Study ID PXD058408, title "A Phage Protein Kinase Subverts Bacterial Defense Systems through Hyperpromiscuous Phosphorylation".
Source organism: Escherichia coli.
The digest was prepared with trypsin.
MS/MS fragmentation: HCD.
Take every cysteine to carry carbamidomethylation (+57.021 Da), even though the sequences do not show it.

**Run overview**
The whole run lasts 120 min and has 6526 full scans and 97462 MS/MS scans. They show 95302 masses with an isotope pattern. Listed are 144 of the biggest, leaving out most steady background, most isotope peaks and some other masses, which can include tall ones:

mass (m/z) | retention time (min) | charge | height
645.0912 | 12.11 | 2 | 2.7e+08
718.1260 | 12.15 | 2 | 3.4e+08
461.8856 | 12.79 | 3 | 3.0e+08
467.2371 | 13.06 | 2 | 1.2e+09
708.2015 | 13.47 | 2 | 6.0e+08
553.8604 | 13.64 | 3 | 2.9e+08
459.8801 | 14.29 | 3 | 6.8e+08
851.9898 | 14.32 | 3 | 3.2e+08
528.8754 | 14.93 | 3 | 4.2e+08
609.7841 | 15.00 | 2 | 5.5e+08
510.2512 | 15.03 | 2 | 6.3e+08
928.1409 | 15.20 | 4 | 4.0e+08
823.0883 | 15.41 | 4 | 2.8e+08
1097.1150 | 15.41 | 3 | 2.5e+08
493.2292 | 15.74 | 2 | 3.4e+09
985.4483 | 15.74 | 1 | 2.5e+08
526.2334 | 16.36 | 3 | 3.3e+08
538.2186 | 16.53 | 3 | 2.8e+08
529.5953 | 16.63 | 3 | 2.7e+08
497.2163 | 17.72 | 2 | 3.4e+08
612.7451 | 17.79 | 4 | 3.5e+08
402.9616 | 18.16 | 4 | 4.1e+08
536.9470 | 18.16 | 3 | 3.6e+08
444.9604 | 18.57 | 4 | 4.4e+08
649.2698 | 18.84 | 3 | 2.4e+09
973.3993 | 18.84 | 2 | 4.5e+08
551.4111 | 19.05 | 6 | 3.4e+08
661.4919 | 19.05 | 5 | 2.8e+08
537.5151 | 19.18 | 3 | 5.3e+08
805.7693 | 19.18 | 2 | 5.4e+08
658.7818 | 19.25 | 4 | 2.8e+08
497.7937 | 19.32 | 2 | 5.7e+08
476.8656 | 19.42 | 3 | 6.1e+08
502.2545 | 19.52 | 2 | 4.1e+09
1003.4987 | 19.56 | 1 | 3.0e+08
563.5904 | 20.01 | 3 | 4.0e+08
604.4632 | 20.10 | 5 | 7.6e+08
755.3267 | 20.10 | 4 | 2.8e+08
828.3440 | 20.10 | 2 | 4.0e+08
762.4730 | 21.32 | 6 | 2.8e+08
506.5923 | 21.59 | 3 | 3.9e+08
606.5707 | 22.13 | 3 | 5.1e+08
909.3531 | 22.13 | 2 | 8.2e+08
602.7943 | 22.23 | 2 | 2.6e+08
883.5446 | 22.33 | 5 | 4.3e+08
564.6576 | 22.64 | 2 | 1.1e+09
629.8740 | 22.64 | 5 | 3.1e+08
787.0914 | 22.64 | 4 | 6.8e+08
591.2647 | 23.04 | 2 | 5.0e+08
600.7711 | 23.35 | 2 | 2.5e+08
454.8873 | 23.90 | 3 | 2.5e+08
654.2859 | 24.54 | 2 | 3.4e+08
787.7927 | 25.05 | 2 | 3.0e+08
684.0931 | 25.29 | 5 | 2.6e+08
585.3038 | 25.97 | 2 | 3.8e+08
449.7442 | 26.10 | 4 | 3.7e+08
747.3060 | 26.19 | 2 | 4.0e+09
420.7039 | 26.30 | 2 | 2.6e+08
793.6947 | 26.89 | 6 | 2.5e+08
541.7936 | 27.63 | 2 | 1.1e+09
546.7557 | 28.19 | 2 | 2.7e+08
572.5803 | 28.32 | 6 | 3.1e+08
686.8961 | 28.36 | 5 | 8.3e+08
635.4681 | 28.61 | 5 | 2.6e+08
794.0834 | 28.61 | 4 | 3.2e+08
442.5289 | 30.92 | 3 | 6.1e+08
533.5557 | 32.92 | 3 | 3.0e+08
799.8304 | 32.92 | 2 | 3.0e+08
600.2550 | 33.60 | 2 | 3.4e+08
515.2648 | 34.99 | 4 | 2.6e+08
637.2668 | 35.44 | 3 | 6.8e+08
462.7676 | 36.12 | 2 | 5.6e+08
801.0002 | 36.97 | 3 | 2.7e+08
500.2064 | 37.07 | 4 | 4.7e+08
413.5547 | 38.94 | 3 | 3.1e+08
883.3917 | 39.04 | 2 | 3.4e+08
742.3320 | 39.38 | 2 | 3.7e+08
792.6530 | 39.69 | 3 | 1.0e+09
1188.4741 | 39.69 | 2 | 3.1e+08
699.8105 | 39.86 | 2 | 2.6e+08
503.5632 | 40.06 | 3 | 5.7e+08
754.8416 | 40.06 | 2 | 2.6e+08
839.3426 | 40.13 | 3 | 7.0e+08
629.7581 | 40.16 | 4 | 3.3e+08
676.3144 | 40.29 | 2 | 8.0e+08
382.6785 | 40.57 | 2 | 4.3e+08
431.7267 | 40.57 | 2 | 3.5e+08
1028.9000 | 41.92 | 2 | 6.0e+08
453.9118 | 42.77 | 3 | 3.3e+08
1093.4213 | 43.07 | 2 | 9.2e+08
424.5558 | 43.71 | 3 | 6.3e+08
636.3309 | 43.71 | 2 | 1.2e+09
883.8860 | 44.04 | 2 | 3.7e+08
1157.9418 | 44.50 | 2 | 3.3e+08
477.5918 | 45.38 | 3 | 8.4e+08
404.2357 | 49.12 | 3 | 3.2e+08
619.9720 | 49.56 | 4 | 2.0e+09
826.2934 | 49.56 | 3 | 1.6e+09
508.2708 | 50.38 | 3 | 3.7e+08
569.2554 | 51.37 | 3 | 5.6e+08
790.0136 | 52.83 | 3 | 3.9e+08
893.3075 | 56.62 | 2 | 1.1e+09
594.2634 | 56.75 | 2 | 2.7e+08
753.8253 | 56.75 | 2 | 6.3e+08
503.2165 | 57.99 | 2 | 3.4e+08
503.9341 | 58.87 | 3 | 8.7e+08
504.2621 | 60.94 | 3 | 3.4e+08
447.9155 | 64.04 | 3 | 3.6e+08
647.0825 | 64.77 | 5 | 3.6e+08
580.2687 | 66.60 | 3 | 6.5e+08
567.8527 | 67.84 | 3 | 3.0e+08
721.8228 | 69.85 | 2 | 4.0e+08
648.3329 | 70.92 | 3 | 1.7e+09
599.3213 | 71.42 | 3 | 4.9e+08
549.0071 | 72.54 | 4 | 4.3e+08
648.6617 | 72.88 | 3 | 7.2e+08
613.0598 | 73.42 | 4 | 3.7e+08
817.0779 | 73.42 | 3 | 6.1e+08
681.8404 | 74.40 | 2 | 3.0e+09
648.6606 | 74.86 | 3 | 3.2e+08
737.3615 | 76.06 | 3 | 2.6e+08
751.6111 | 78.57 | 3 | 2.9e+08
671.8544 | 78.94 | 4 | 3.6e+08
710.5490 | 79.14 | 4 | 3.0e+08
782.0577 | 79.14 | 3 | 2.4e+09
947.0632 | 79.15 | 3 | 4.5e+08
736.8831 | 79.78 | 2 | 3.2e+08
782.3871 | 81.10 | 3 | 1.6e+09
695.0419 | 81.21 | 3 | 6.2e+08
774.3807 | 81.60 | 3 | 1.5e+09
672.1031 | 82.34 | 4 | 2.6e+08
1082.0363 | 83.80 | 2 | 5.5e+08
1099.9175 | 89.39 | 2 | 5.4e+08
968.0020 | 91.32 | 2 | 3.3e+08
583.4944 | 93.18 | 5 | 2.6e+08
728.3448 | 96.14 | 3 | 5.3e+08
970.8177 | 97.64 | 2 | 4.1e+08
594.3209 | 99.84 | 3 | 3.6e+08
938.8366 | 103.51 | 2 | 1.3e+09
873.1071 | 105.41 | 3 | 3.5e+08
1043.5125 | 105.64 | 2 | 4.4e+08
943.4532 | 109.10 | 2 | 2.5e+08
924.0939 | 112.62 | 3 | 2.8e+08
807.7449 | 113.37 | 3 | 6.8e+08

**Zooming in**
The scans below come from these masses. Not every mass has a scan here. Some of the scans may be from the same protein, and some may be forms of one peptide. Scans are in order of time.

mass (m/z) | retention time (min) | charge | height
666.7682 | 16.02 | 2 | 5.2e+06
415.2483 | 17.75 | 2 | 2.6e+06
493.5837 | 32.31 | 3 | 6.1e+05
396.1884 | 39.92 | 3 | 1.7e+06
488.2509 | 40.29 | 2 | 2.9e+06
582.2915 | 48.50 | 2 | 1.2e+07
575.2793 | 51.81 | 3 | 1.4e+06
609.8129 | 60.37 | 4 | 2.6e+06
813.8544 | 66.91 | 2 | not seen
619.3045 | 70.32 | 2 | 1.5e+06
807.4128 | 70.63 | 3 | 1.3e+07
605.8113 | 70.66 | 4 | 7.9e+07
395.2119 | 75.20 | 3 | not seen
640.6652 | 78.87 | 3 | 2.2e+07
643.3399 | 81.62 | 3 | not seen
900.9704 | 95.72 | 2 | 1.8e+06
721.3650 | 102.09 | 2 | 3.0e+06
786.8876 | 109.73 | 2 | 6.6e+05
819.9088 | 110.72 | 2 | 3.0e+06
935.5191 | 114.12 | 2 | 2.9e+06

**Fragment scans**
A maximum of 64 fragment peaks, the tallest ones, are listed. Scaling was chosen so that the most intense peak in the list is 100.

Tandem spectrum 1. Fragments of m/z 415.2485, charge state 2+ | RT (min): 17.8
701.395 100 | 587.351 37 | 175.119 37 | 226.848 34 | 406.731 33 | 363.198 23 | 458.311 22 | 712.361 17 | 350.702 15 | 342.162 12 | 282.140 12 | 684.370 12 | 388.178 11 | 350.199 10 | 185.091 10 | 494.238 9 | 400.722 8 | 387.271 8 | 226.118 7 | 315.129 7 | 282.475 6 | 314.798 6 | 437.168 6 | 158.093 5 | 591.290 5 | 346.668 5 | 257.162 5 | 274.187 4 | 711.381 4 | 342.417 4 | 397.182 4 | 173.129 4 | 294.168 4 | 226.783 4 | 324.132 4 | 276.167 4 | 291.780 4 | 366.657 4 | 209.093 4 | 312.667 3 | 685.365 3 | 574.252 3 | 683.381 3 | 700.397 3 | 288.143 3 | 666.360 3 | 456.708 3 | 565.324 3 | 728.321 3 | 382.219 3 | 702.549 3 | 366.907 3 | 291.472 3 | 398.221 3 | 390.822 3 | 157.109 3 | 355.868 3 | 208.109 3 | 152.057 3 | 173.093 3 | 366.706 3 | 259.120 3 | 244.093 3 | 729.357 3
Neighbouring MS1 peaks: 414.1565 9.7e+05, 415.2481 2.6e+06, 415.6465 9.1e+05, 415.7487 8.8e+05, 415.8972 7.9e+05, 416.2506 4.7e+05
Fragment annotation: 175.12: y1, 274.19: y2, 387.27: y3, 458.31: y4, 587.35: y5, 701.40: y6, 157.11: y1-H2O, 158.09: y1-NH3, 257.16: y2-NH3, 683.38: y6-H2O, 684.37: y6-NH3, 226.12: b2-NH3, 406.73: precursor-NH3++, 244.09: int. NE, 315.13: int. NEA
Putative IDs:
1. KNEALVR [0.99]

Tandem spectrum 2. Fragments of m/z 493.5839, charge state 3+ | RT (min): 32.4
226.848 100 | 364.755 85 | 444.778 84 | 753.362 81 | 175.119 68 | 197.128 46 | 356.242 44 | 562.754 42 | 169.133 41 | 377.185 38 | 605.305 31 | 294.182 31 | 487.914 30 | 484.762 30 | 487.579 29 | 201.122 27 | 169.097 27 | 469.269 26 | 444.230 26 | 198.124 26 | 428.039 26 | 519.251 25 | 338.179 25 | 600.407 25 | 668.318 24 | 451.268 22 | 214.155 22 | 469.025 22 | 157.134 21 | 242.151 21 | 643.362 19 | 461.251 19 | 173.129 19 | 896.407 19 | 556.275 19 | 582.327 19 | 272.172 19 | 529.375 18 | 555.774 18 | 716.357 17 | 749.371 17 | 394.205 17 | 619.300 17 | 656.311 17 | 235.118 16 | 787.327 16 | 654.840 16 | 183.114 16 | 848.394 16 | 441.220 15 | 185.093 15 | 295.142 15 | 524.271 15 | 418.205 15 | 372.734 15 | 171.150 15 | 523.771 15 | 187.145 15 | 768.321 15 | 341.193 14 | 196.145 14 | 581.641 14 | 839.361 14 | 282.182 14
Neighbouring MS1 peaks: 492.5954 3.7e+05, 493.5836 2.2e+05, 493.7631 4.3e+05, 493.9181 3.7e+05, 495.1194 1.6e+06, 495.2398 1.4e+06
Fragment annotation: 175.12: y1, 418.21: y4, 519.25: y5, 656.31: y6, 753.36: y7, 377.19: y7++, 441.22: y8++, 562.75: y11++, 619.30: y12++, 242.15: b2, 214.16: a2, 487.58: precursor-H2O+++, 487.91: precursor-NH3+++
Putative IDs:
1. QLLGDAQPHTGGER [0.99]

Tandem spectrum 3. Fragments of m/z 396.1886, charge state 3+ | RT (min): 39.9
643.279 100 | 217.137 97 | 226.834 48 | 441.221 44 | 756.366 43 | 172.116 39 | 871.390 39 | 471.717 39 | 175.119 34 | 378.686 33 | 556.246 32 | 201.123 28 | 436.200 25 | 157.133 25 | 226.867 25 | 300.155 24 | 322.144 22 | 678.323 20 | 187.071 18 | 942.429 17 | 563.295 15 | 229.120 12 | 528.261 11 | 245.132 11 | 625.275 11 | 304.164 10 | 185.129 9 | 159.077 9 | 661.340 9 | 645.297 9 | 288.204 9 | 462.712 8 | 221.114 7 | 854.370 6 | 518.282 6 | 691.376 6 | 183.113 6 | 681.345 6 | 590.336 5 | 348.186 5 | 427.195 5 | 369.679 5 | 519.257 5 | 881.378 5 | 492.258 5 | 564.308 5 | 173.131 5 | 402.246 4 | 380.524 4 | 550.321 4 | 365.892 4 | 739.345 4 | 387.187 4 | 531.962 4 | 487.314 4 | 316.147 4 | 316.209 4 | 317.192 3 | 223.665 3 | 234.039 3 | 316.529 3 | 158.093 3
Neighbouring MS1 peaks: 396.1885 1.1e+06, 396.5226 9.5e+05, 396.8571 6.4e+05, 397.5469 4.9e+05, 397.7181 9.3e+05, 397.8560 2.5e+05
Fragment annotation: 175.12: y1, 304.16: y2, 441.22: y3, 221.11: y3++, 556.25: y4, 643.28: y5, 322.14: y5++, 756.37: y6, 378.69: y6++, 871.39: y7, 436.20: y7++, 942.43: y8, 471.72: y8++, 528.26: y9++, 245.13: b2, 158.09: y1-NH3, 625.28: y5-H2O, 739.35: y6-NH3, 369.68: y6-H2O++, 854.37: y7-NH3, 427.20: y7-H2O++, 462.71: y8-H2O++, 519.26: y9-H2O++, 217.14: a2, 157.13: int. LA-CO, 159.08: int. AD-CO, 183.11: int. LS-H2O, 185.13: int. LA, 187.07: int. AD, 201.12: int. LS, 229.12: int. DL, 300.16: int. LAD, 387.19: int. ADLS
Putative IDs:
1. MLADLSDHER [0.99]

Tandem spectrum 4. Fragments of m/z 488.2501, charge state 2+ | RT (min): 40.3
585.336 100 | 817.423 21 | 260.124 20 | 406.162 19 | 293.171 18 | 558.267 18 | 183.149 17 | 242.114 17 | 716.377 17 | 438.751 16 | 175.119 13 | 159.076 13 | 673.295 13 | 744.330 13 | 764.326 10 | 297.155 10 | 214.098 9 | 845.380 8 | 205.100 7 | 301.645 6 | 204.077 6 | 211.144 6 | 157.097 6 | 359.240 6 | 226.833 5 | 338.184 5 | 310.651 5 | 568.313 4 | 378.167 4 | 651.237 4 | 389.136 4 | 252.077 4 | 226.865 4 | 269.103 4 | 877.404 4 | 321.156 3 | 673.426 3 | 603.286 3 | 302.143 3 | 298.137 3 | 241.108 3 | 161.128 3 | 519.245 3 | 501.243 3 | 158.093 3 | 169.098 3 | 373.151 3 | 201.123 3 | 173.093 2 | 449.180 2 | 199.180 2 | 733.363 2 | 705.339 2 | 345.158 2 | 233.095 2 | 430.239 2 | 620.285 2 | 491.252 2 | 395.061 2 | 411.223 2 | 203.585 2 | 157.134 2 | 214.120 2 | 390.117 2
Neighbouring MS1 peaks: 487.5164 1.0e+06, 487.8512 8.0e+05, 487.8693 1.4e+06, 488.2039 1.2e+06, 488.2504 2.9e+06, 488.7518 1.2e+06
Fragment annotation: 175.12: y1, 359.24: y3, 585.34: y5, 293.17: y5++, 716.38: y6, 817.42: y7, 159.08: b2, 260.12: b3, 158.09: y1-NH3, 568.31: y5-NH3, 242.11: b3-H2O, 373.15: b4-H2O, 173.09: int. AT, 205.10: int. TM-CO, 233.10: int. TM, 298.14: int. PEA, 411.22: int. PEAI
Putative IDs:
1. SATMPEAIR [0.99]

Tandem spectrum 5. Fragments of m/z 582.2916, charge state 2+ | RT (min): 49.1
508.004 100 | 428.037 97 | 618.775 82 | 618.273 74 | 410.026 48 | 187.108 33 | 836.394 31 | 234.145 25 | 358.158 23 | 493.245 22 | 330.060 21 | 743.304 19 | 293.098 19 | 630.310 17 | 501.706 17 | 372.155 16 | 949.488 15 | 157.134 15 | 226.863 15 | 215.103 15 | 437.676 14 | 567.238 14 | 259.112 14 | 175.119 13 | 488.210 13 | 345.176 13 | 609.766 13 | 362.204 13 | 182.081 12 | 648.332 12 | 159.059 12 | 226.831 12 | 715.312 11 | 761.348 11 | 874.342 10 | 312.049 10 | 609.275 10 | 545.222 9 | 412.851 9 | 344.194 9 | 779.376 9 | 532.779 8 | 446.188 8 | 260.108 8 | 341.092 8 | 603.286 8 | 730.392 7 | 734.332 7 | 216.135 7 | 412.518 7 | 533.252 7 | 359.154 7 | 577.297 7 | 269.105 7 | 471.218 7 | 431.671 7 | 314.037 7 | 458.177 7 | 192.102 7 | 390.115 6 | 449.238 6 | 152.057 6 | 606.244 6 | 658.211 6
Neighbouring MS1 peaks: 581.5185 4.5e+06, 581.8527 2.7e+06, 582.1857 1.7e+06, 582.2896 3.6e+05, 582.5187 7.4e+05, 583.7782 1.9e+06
Fragment annotation: 449.24: y5, 577.30: y6, 648.33: y7, 779.38: y8, 836.39: y9, 949.49: y10, 215.10: b2, 630.31: y7-H2O, 761.35: y8-H2O, 187.11: a2
Putative IDs:
1. DVLGMAQTGSGK [0.90]

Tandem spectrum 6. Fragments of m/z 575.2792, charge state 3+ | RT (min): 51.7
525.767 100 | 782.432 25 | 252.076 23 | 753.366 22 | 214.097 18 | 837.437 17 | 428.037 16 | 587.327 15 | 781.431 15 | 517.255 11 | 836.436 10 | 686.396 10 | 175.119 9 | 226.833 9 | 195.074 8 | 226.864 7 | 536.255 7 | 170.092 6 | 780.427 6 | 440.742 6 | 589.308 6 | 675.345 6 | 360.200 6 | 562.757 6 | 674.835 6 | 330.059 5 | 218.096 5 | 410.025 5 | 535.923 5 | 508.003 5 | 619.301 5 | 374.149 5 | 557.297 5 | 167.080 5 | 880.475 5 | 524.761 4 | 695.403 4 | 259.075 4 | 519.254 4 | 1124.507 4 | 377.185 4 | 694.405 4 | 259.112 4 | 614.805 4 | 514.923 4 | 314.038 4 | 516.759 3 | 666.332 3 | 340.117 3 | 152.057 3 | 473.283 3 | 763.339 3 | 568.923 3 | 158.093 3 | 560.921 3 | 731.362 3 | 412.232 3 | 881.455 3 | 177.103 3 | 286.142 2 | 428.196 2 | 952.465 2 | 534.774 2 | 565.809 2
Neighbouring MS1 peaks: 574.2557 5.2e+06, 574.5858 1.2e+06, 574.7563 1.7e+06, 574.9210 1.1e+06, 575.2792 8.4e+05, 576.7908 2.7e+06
Against scan 2, this peptide measures about 245.09 Da heavier. Shared peaks include that scan's y1, y5, y7, y7++, y11++ and y12++.
Fragment annotation: 175.12: y1, 519.25: y5, 753.37: y7, 377.19: y7++, 952.47: y9, 1124.51: y11, 562.76: y11++, 619.30: y12++, 374.15: b3, 158.09: y1-NH3, 731.36: y14-NH3++, 218.10: a2
Putative IDs:
1. NMQLLGDAQPHTGGER [0.90]

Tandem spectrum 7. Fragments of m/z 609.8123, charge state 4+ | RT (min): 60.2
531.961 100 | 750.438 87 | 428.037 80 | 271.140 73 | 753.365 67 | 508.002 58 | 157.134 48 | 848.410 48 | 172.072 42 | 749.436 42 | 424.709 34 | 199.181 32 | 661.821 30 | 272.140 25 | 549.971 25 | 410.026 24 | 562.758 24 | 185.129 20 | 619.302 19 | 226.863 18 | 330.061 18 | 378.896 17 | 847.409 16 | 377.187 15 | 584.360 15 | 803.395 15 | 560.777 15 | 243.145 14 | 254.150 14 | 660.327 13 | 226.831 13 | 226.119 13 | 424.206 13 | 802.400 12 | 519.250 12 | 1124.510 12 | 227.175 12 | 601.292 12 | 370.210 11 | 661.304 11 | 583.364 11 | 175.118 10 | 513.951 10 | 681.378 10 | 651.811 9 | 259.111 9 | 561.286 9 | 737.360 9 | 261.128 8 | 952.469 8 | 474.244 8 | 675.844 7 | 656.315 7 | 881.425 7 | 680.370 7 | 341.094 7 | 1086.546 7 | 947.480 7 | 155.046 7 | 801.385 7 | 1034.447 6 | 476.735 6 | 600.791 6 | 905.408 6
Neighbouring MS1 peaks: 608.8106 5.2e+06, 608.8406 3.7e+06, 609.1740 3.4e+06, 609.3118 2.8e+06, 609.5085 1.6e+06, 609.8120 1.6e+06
Relative to scan 6, this peptide measures about 712.40 Da heavier. The peaks in common include that scan's y1, y5, y7, y7++, y9, y11, y11++ and y12++. Moved by the same mass: scan 6's b3 to 1086.55 (b9 here).
Fragment annotation: 175.12: y1, 519.25: y5, 656.32: y6, 753.37: y7, 377.19: y7++, 881.43: y8, 952.47: y9, 476.74: y9++, 1124.51: y11, 562.76: y11++, 619.30: y12++, 675.84: y13++, 737.36: y20+++, 227.18: b2, 1086.55: b9, 199.18: a2
Putative IDs:
1. ILNKPMNM[Oxidation]QLLGDAQPHTGGER [0.50]
2. ILNKPM[Oxidation]NMQLLGDAQPHTGGER [0.40]
The site of the modification is ambiguous.

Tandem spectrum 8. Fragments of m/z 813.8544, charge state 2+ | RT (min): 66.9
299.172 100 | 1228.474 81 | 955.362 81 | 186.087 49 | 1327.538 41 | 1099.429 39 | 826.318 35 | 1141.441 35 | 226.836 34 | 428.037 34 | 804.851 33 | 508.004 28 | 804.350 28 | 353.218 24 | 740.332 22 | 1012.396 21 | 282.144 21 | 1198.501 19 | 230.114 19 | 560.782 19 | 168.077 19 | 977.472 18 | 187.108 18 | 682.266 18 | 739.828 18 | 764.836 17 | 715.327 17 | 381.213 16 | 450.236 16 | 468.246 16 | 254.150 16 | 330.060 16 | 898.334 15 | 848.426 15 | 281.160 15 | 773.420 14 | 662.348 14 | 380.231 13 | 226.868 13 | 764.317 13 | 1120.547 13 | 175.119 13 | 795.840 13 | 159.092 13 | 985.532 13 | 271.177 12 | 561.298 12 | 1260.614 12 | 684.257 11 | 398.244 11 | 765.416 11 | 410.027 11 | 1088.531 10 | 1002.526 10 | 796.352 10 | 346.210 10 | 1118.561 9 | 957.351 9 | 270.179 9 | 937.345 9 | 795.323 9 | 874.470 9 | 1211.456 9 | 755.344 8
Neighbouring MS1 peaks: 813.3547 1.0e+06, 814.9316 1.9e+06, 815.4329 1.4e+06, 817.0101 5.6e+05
Fragment annotation: 561.30: y6, 662.35: y7, 848.43: y8, 977.47: y9, 804.35: precursor-H2O++, 804.85: precursor-NH3++, 159.09: Imm-W
Putative IDs:
1. MEDCIEWTGGVNSK at M+1 [0.75]
2. another sequence or form [0.25]

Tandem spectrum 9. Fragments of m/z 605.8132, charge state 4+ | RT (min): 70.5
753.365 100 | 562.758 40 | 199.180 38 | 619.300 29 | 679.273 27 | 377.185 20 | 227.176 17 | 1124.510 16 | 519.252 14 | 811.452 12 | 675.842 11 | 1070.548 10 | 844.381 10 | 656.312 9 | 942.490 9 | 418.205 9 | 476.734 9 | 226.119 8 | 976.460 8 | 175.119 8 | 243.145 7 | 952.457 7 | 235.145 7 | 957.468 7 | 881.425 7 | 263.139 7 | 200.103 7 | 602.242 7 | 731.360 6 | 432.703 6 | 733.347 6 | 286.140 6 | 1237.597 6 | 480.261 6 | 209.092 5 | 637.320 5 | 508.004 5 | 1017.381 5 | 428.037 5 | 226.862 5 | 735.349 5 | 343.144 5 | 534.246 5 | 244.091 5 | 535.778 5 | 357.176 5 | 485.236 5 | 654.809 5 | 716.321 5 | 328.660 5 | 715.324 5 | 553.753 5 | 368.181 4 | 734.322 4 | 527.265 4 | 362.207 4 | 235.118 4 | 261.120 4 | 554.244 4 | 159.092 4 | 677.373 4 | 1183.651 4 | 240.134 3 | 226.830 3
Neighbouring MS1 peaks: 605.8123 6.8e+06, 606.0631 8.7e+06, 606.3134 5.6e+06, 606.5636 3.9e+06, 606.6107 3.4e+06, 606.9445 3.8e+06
Compared with scan 6, the neutral mass is about 696.41 Da heavier. The peaks in common include that scan's y1, y5, y7, y7++, y9, y11, y11++ and y12++. Shifted by that mass: scan 6's b3 to 1070.55 (b9 here).
Fragment annotation: 175.12: y1, 418.21: y4, 519.25: y5, 656.31: y6, 328.66: y6++, 753.37: y7, 377.19: y7++, 881.43: y8, 952.46: y9, 476.73: y9++, 534.25: y10++, 1124.51: y11, 562.76: y11++, 1237.60: y12, 619.30: y12++, 675.84: y13++, 976.46: y18++, 227.18: b2, 811.45: b7, 942.49: b8, 1070.55: b9, 535.78: b9++, 677.37: b12++, 735.35: y7-H2O, 368.18: y7-H2O++, 432.70: y8-NH3++, 553.75: y11-H2O++, 554.24: y11-NH3++, 731.36: y14-NH3++, 527.27: b9-NH3++, 199.18: a2, 200.10: int. AQ, 226.12: int. QP, 235.12: int. PH, 243.15: int. NK, 244.09: int. GDA, 286.14: int. LGD, 343.14: int. PMN, 357.18: int. LGDA, 602.24: int. PMNMQ, 715.32: int. PMNMQL
Putative IDs:
1. ILNKPMNMQLLGDAQPHTGGER [0.99]

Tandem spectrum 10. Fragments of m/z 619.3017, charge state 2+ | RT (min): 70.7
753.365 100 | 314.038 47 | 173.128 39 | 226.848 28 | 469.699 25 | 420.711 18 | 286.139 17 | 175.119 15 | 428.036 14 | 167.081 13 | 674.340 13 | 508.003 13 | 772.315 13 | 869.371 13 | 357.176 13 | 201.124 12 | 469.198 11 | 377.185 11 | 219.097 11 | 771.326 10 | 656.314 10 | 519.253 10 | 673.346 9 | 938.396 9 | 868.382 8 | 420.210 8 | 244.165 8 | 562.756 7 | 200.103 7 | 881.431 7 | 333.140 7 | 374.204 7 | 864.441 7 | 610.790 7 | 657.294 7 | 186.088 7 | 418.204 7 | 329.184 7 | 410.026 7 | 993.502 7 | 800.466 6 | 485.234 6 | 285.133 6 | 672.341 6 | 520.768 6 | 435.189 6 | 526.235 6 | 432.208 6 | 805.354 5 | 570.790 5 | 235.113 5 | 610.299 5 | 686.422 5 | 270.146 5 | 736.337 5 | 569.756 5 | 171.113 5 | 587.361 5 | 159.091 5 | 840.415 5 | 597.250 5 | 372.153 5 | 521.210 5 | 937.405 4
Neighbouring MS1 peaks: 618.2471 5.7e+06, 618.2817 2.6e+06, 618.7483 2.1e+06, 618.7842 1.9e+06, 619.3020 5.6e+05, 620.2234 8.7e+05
Against scan 2, the neutral mass is about 241.14 Da lighter. Recurring here: that scan's y1, y4, y5, y6, y7, y7++ and y11++.
Fragment annotation: 175.12: y1, 418.20: y4, 519.25: y5, 656.31: y6, 753.37: y7, 377.19: y7++, 562.76: y11++, 171.11: b2, 286.14: b3, 357.18: b4, 485.23: b5, 736.34: y7-NH3, 432.21: y8-H2O++, 329.18: a4, 610.30: precursor-H2O++, 610.79: precursor-NH3++, 372.15: int. GDAQ
Putative IDs:
1. LGDAQPHTGGER [0.99]

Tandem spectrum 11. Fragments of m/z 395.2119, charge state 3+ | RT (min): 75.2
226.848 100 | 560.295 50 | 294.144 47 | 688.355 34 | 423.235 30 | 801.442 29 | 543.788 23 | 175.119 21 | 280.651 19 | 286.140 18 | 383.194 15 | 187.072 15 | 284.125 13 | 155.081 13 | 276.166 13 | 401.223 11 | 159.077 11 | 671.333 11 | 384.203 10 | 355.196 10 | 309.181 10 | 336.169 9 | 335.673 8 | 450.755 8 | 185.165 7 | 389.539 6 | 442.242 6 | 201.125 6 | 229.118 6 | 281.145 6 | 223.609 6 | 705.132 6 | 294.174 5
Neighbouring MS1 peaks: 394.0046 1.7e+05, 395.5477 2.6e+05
Fragment annotation: 175.12: y1, 276.17: y2, 423.24: y3, 560.30: y4, 280.65: y4++, 688.36: y5, 801.44: y6, 401.22: y6++, 450.76: y7++, 543.79: y9++, 155.08: b2, 284.13: b3, 383.19: b4, 671.33: y5-NH3, 335.67: y5-H2O++, 336.17: y5-NH3++, 442.24: y7-NH3++, 355.20: a4, 389.54: precursor-NH3+++, 159.08: int. GE-CO, 187.07: int. GE, 201.13: int. EV-CO, 229.12: int. EV, 286.14: int. GEV
Putative IDs:
1. PGEVLQHFTR [0.99]

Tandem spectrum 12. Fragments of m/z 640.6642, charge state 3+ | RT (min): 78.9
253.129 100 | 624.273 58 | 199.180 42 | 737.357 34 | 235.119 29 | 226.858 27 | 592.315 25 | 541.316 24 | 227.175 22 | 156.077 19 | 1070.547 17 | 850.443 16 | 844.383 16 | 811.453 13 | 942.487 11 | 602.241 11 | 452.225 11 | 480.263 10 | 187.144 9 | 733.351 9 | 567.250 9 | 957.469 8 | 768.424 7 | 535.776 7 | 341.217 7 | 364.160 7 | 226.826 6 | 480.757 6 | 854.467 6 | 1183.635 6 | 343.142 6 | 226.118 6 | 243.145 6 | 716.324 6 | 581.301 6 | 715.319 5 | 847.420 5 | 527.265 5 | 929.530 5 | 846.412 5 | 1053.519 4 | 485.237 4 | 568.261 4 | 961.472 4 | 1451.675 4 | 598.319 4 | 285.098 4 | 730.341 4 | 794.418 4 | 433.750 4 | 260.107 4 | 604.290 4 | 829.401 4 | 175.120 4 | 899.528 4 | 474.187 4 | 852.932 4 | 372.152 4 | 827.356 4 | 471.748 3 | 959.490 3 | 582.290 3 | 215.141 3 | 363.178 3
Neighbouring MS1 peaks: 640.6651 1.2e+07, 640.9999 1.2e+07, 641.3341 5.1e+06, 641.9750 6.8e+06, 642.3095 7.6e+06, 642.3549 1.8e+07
Against scan 9, this peptide measures about 500.25 Da lighter. The peaks in common include that scan's b2, b7, b8, b9 and b9++. Moved by the same mass: that scan's y12 to 737.36 (y7 here).
Fragment annotation: 156.08: y1, 253.13: y2, 452.23: y4, 567.25: y5, 624.27: y6, 737.36: y7, 850.44: y8, 1451.68: y13, 227.18: b2, 341.22: b3, 811.45: b7, 942.49: b8, 471.75: b8++, 1070.55: b9, 535.78: b9++, 1183.64: b10, 592.32: b10++, 235.12: y2-H2O, 363.18: y3-H2O, 364.16: y3-NH3, 961.47: y9-NH3, 794.42: b7-NH3, 1053.52: b9-NH3, 527.27: b9-NH3++, 199.18: a2, 226.12: int. QP, 243.15: int. NK, 260.11: int. MQ, 343.14: int. PMN, 372.15: int. GDAQ, 474.19: int. PMNM, 602.24: int. PMNMQ
Putative IDs:
1. ILNKPMNMQLLGDAQPH [0.99]

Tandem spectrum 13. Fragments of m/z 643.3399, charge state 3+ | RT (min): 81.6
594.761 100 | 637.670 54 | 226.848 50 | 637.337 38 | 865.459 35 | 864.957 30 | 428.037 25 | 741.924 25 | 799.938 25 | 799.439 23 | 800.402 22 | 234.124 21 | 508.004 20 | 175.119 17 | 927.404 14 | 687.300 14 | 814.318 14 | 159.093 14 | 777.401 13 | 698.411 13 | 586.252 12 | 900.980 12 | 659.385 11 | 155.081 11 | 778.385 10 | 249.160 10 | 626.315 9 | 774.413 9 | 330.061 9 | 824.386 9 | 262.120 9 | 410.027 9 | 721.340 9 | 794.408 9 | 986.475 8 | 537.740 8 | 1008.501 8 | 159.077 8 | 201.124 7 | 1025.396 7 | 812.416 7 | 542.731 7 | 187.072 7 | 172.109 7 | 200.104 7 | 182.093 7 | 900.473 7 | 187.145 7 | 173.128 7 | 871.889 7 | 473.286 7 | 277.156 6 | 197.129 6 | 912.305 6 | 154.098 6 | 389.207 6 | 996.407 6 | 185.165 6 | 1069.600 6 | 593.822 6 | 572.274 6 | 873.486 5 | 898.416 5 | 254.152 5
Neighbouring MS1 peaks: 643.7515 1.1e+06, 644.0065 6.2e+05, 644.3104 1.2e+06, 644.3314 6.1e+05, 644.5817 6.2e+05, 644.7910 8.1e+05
Fragment annotation: 175.12: y1, 473.29: y4, 659.39: y6, 774.41: y7, 873.49: y8, 1069.60: y10, 698.41: y13++, 741.92: y14++, 799.44: y15++, 864.96: y16++, 900.47: y17++, 200.10: b2, 182.09: b2-H2O, 626.32: b12-H2O++, 172.11: a2, 637.34: precursor-H2O+++, 637.67: precursor-NH3+++, 799.94: y15++ isotope, 865.46: y16++ isotope, 900.98: y17++ isotope
Putative IDs:
1. QAMDSGLRPVVDSVNAIR [0.99]

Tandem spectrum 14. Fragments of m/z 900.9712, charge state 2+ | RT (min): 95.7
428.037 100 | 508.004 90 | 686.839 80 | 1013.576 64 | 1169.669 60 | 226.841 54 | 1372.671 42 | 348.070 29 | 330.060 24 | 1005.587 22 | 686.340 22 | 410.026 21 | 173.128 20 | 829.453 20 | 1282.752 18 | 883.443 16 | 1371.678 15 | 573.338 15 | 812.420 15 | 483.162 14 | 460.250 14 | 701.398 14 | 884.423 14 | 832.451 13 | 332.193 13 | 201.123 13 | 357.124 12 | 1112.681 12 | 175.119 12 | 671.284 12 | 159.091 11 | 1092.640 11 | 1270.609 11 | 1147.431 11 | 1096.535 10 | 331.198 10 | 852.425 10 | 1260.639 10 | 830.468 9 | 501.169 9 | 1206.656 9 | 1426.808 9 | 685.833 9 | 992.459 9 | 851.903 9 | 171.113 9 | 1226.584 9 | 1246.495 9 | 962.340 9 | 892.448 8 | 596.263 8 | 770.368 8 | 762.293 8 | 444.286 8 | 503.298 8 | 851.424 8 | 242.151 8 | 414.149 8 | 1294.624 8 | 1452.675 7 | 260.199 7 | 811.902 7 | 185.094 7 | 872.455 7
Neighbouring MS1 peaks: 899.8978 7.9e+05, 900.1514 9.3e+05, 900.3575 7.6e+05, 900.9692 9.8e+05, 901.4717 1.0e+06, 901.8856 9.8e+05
Fragment annotation: 332.19: y3, 460.25: y4, 573.34: y5, 701.40: y6, 829.45: y7, 1013.58: y9, 1169.67: y11, 1282.75: y12, 1426.81: y14, 201.12: y2-NH3, 812.42: y7-NH3, 357.12: b3-H2O, 414.15: b4-H2O, 671.28: b7-H2O, 883.44: b9-H2O, 884.42: b9-NH3, 892.45: precursor-NH3++
Putative IDs:
1. EMNGSLGVLAQQLQNAK [0.99]

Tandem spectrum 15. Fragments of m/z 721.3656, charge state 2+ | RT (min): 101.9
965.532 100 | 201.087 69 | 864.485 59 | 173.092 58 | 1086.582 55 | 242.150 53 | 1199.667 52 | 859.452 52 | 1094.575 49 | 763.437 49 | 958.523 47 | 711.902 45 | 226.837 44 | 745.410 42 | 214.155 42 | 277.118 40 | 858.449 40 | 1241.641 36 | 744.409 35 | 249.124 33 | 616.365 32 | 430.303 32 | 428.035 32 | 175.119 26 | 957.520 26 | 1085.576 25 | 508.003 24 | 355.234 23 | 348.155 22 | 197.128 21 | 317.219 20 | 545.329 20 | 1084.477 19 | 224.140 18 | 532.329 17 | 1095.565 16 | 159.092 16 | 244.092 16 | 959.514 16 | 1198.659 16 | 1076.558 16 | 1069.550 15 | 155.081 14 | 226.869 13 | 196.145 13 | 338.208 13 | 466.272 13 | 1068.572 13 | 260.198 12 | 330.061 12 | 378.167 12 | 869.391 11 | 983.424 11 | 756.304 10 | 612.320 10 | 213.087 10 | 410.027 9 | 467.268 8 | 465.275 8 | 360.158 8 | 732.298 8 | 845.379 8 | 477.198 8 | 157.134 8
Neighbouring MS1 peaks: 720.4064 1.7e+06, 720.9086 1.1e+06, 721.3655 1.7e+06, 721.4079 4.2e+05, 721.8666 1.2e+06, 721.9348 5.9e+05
Fragment annotation: 260.20: y2, 317.22: y3, 430.30: y4, 545.33: y5, 616.37: y6, 763.44: y7, 864.49: y8, 965.53: y9, 1094.58: y10, 1241.64: y11, 201.09: b2, 348.16: b3, 477.20: b4, 1076.56: y10-H2O, 612.32: y11-H2O++, 173.09: a2, 360.16: int. FET-H2O, 378.17: int. FET
Putative IDs:
1. AEFETTFADLGLK [0.99]

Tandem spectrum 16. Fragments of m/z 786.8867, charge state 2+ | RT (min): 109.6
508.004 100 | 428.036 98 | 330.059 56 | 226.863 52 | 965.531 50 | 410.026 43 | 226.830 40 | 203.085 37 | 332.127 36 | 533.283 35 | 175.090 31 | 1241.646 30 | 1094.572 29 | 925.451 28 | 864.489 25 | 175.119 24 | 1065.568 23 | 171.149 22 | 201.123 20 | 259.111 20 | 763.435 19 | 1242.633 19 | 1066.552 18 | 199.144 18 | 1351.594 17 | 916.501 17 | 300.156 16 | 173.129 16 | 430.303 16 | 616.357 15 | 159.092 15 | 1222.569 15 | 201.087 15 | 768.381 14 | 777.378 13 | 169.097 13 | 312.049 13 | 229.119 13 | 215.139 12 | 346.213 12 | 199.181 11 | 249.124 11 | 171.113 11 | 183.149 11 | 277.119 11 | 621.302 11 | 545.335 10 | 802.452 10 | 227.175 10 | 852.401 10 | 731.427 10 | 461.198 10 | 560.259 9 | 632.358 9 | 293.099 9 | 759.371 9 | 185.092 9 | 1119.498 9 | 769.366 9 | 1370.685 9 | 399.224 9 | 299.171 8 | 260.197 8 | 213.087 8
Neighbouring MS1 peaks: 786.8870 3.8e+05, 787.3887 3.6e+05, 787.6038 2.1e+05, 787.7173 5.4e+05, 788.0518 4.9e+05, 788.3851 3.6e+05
Relative to scan 15, this peptide measures about 131.04 Da heavier. The peaks in common include that scan's y2, y4, y5, y7, y8, y9, y10 and y11. Moved by the same mass: scan 15's b2 to 332.13 (b3 here).
Fragment annotation: 260.20: y2, 430.30: y4, 545.34: y5, 763.44: y7, 864.49: y8, 965.53: y9, 1094.57: y10, 1241.65: y11, 1370.69: y12, 203.09: b2, 332.13: b3, 175.09: a2, 300.16: int. ADL, 399.22: int. DLGL
Putative IDs:
1. MAEFETTFADLGLK [0.99]

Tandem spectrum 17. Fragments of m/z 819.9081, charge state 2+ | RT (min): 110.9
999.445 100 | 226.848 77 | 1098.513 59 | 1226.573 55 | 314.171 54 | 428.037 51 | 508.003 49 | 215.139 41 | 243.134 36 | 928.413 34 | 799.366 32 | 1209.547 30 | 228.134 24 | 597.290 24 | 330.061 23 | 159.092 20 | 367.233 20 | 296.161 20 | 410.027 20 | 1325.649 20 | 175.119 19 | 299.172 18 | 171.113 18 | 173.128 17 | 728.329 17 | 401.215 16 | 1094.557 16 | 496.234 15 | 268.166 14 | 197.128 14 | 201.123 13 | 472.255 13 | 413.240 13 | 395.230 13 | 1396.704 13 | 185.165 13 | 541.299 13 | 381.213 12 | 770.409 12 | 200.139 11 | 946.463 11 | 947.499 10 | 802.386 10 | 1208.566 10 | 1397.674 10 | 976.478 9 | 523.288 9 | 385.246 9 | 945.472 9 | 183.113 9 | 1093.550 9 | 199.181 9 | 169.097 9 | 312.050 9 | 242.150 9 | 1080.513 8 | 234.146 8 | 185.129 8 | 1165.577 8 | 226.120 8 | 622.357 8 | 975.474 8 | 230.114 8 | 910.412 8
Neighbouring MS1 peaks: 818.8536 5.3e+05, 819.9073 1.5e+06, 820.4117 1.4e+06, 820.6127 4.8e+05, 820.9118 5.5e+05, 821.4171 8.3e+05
Fragment annotation: 234.15: y2, 381.21: y3, 597.29: y5, 728.33: y6, 799.37: y7, 928.41: y8, 999.45: y9, 1098.51: y10, 1226.57: y11, 1325.65: y12, 243.13: b2, 314.17: b3, 413.24: b4, 541.30: b5, 1080.51: y10-H2O, 1208.57: y11-H2O, 1209.55: y11-NH3, 296.16: b3-H2O, 395.23: b4-H2O, 523.29: b5-H2O, 622.36: b6-H2O, 215.14: a2, 385.25: a4, 171.11: int. AV, 185.13: int. LA, 200.14: int. VQ-CO, 228.13: int. VQ, 299.17: int. AVQ
Putative IDs:
1. ELAVQVAEAMTDFSK [0.99]

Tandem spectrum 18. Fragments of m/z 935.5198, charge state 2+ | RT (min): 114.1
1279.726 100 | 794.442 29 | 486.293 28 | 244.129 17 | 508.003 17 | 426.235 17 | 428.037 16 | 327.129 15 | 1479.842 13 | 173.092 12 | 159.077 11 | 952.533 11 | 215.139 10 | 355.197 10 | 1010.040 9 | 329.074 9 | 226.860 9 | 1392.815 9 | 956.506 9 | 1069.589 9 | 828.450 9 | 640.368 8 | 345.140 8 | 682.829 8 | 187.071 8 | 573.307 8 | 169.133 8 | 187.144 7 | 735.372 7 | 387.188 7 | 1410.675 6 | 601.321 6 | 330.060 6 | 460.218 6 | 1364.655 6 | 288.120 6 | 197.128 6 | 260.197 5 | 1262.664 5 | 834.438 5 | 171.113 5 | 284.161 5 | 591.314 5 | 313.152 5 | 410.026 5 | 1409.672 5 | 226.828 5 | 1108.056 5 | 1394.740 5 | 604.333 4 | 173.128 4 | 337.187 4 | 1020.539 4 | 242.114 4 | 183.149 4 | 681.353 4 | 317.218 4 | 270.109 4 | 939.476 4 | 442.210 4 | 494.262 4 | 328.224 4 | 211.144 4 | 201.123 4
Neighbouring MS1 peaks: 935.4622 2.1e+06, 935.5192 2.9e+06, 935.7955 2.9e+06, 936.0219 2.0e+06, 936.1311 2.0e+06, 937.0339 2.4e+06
Fragment annotation: 260.20: y2, 486.29: y4, 601.32: y5, 828.45: y7, 956.51: y8, 1069.59: y9, 1279.73: y11, 640.37: y11++, 1392.82: y12, 1479.84: y13, 173.09: b2, 244.13: b3, 591.31: b6, 939.48: y8-NH3, 460.22: b5-H2O, 573.31: b6-H2O, 173.13: int. SL-CO, 183.15: int. LP-CO, 201.12: int. SL, 211.14: int. LP
Putative IDs:
1. TAAFSLPLLQNLDPELK [0.99]

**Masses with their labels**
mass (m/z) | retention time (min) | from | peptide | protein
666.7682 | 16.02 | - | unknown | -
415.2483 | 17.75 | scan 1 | KNEALVR | deaD
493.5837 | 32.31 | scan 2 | QLLGDAQPHTGGER | deaD
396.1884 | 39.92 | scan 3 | MLADLSDHER | -
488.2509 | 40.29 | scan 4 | SATMPEAIR | deaD
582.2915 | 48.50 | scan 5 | DVLGMAQTGSGK | deaD
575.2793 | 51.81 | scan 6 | NMQLLGDAQPHTGGER | deaD
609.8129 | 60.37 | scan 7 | ILNKPMNM[Oxidation]QLLGDAQPHTGGER (site uncertain) | deaD
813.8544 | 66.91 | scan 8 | MEDCIEWTGGVNSK at M+1 (uncertain) | -
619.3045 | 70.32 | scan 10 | LGDAQPHTGGER | deaD
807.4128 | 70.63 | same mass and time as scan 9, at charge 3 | ILNKPMNMQLLGDAQPHTGGER | deaD
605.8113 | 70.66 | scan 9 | ILNKPMNMQLLGDAQPHTGGER | deaD
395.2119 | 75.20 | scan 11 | PGEVLQHFTR | deaD
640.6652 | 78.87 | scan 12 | ILNKPMNMQLLGDAQPH | deaD
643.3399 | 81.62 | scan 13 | QAMDSGLRPVVDSVNAIR | yiaF
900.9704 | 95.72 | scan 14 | EMNGSLGVLAQQLQNAK | yiaF
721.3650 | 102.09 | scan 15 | AEFETTFADLGLK | deaD
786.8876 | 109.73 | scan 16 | MAEFETTFADLGLK | deaD
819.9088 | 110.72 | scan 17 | ELAVQVAEAMTDFSK | deaD
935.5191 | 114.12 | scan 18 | TAAFSLPLLQNLDPELK | deaD

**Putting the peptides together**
- Scans 1, 2, 4, 5, 6, 7, 9, 10, 11, 12, 15, 16, 17 and 18: 13 peptides of ATP-dependent RNA helicase DeaD (deaD, Q8XA87). These scans cover residues 1-14, 45-73, 85-99, 187-195, 232-238, 538-547 and 550-571 of its 629 residues.
- Scans 13 and 14: 2 peptides of Uncharacterized protein YiaF (yiaF, P0ADK2). These scans cover residues 82-99 and 113-129 of its 236 residues.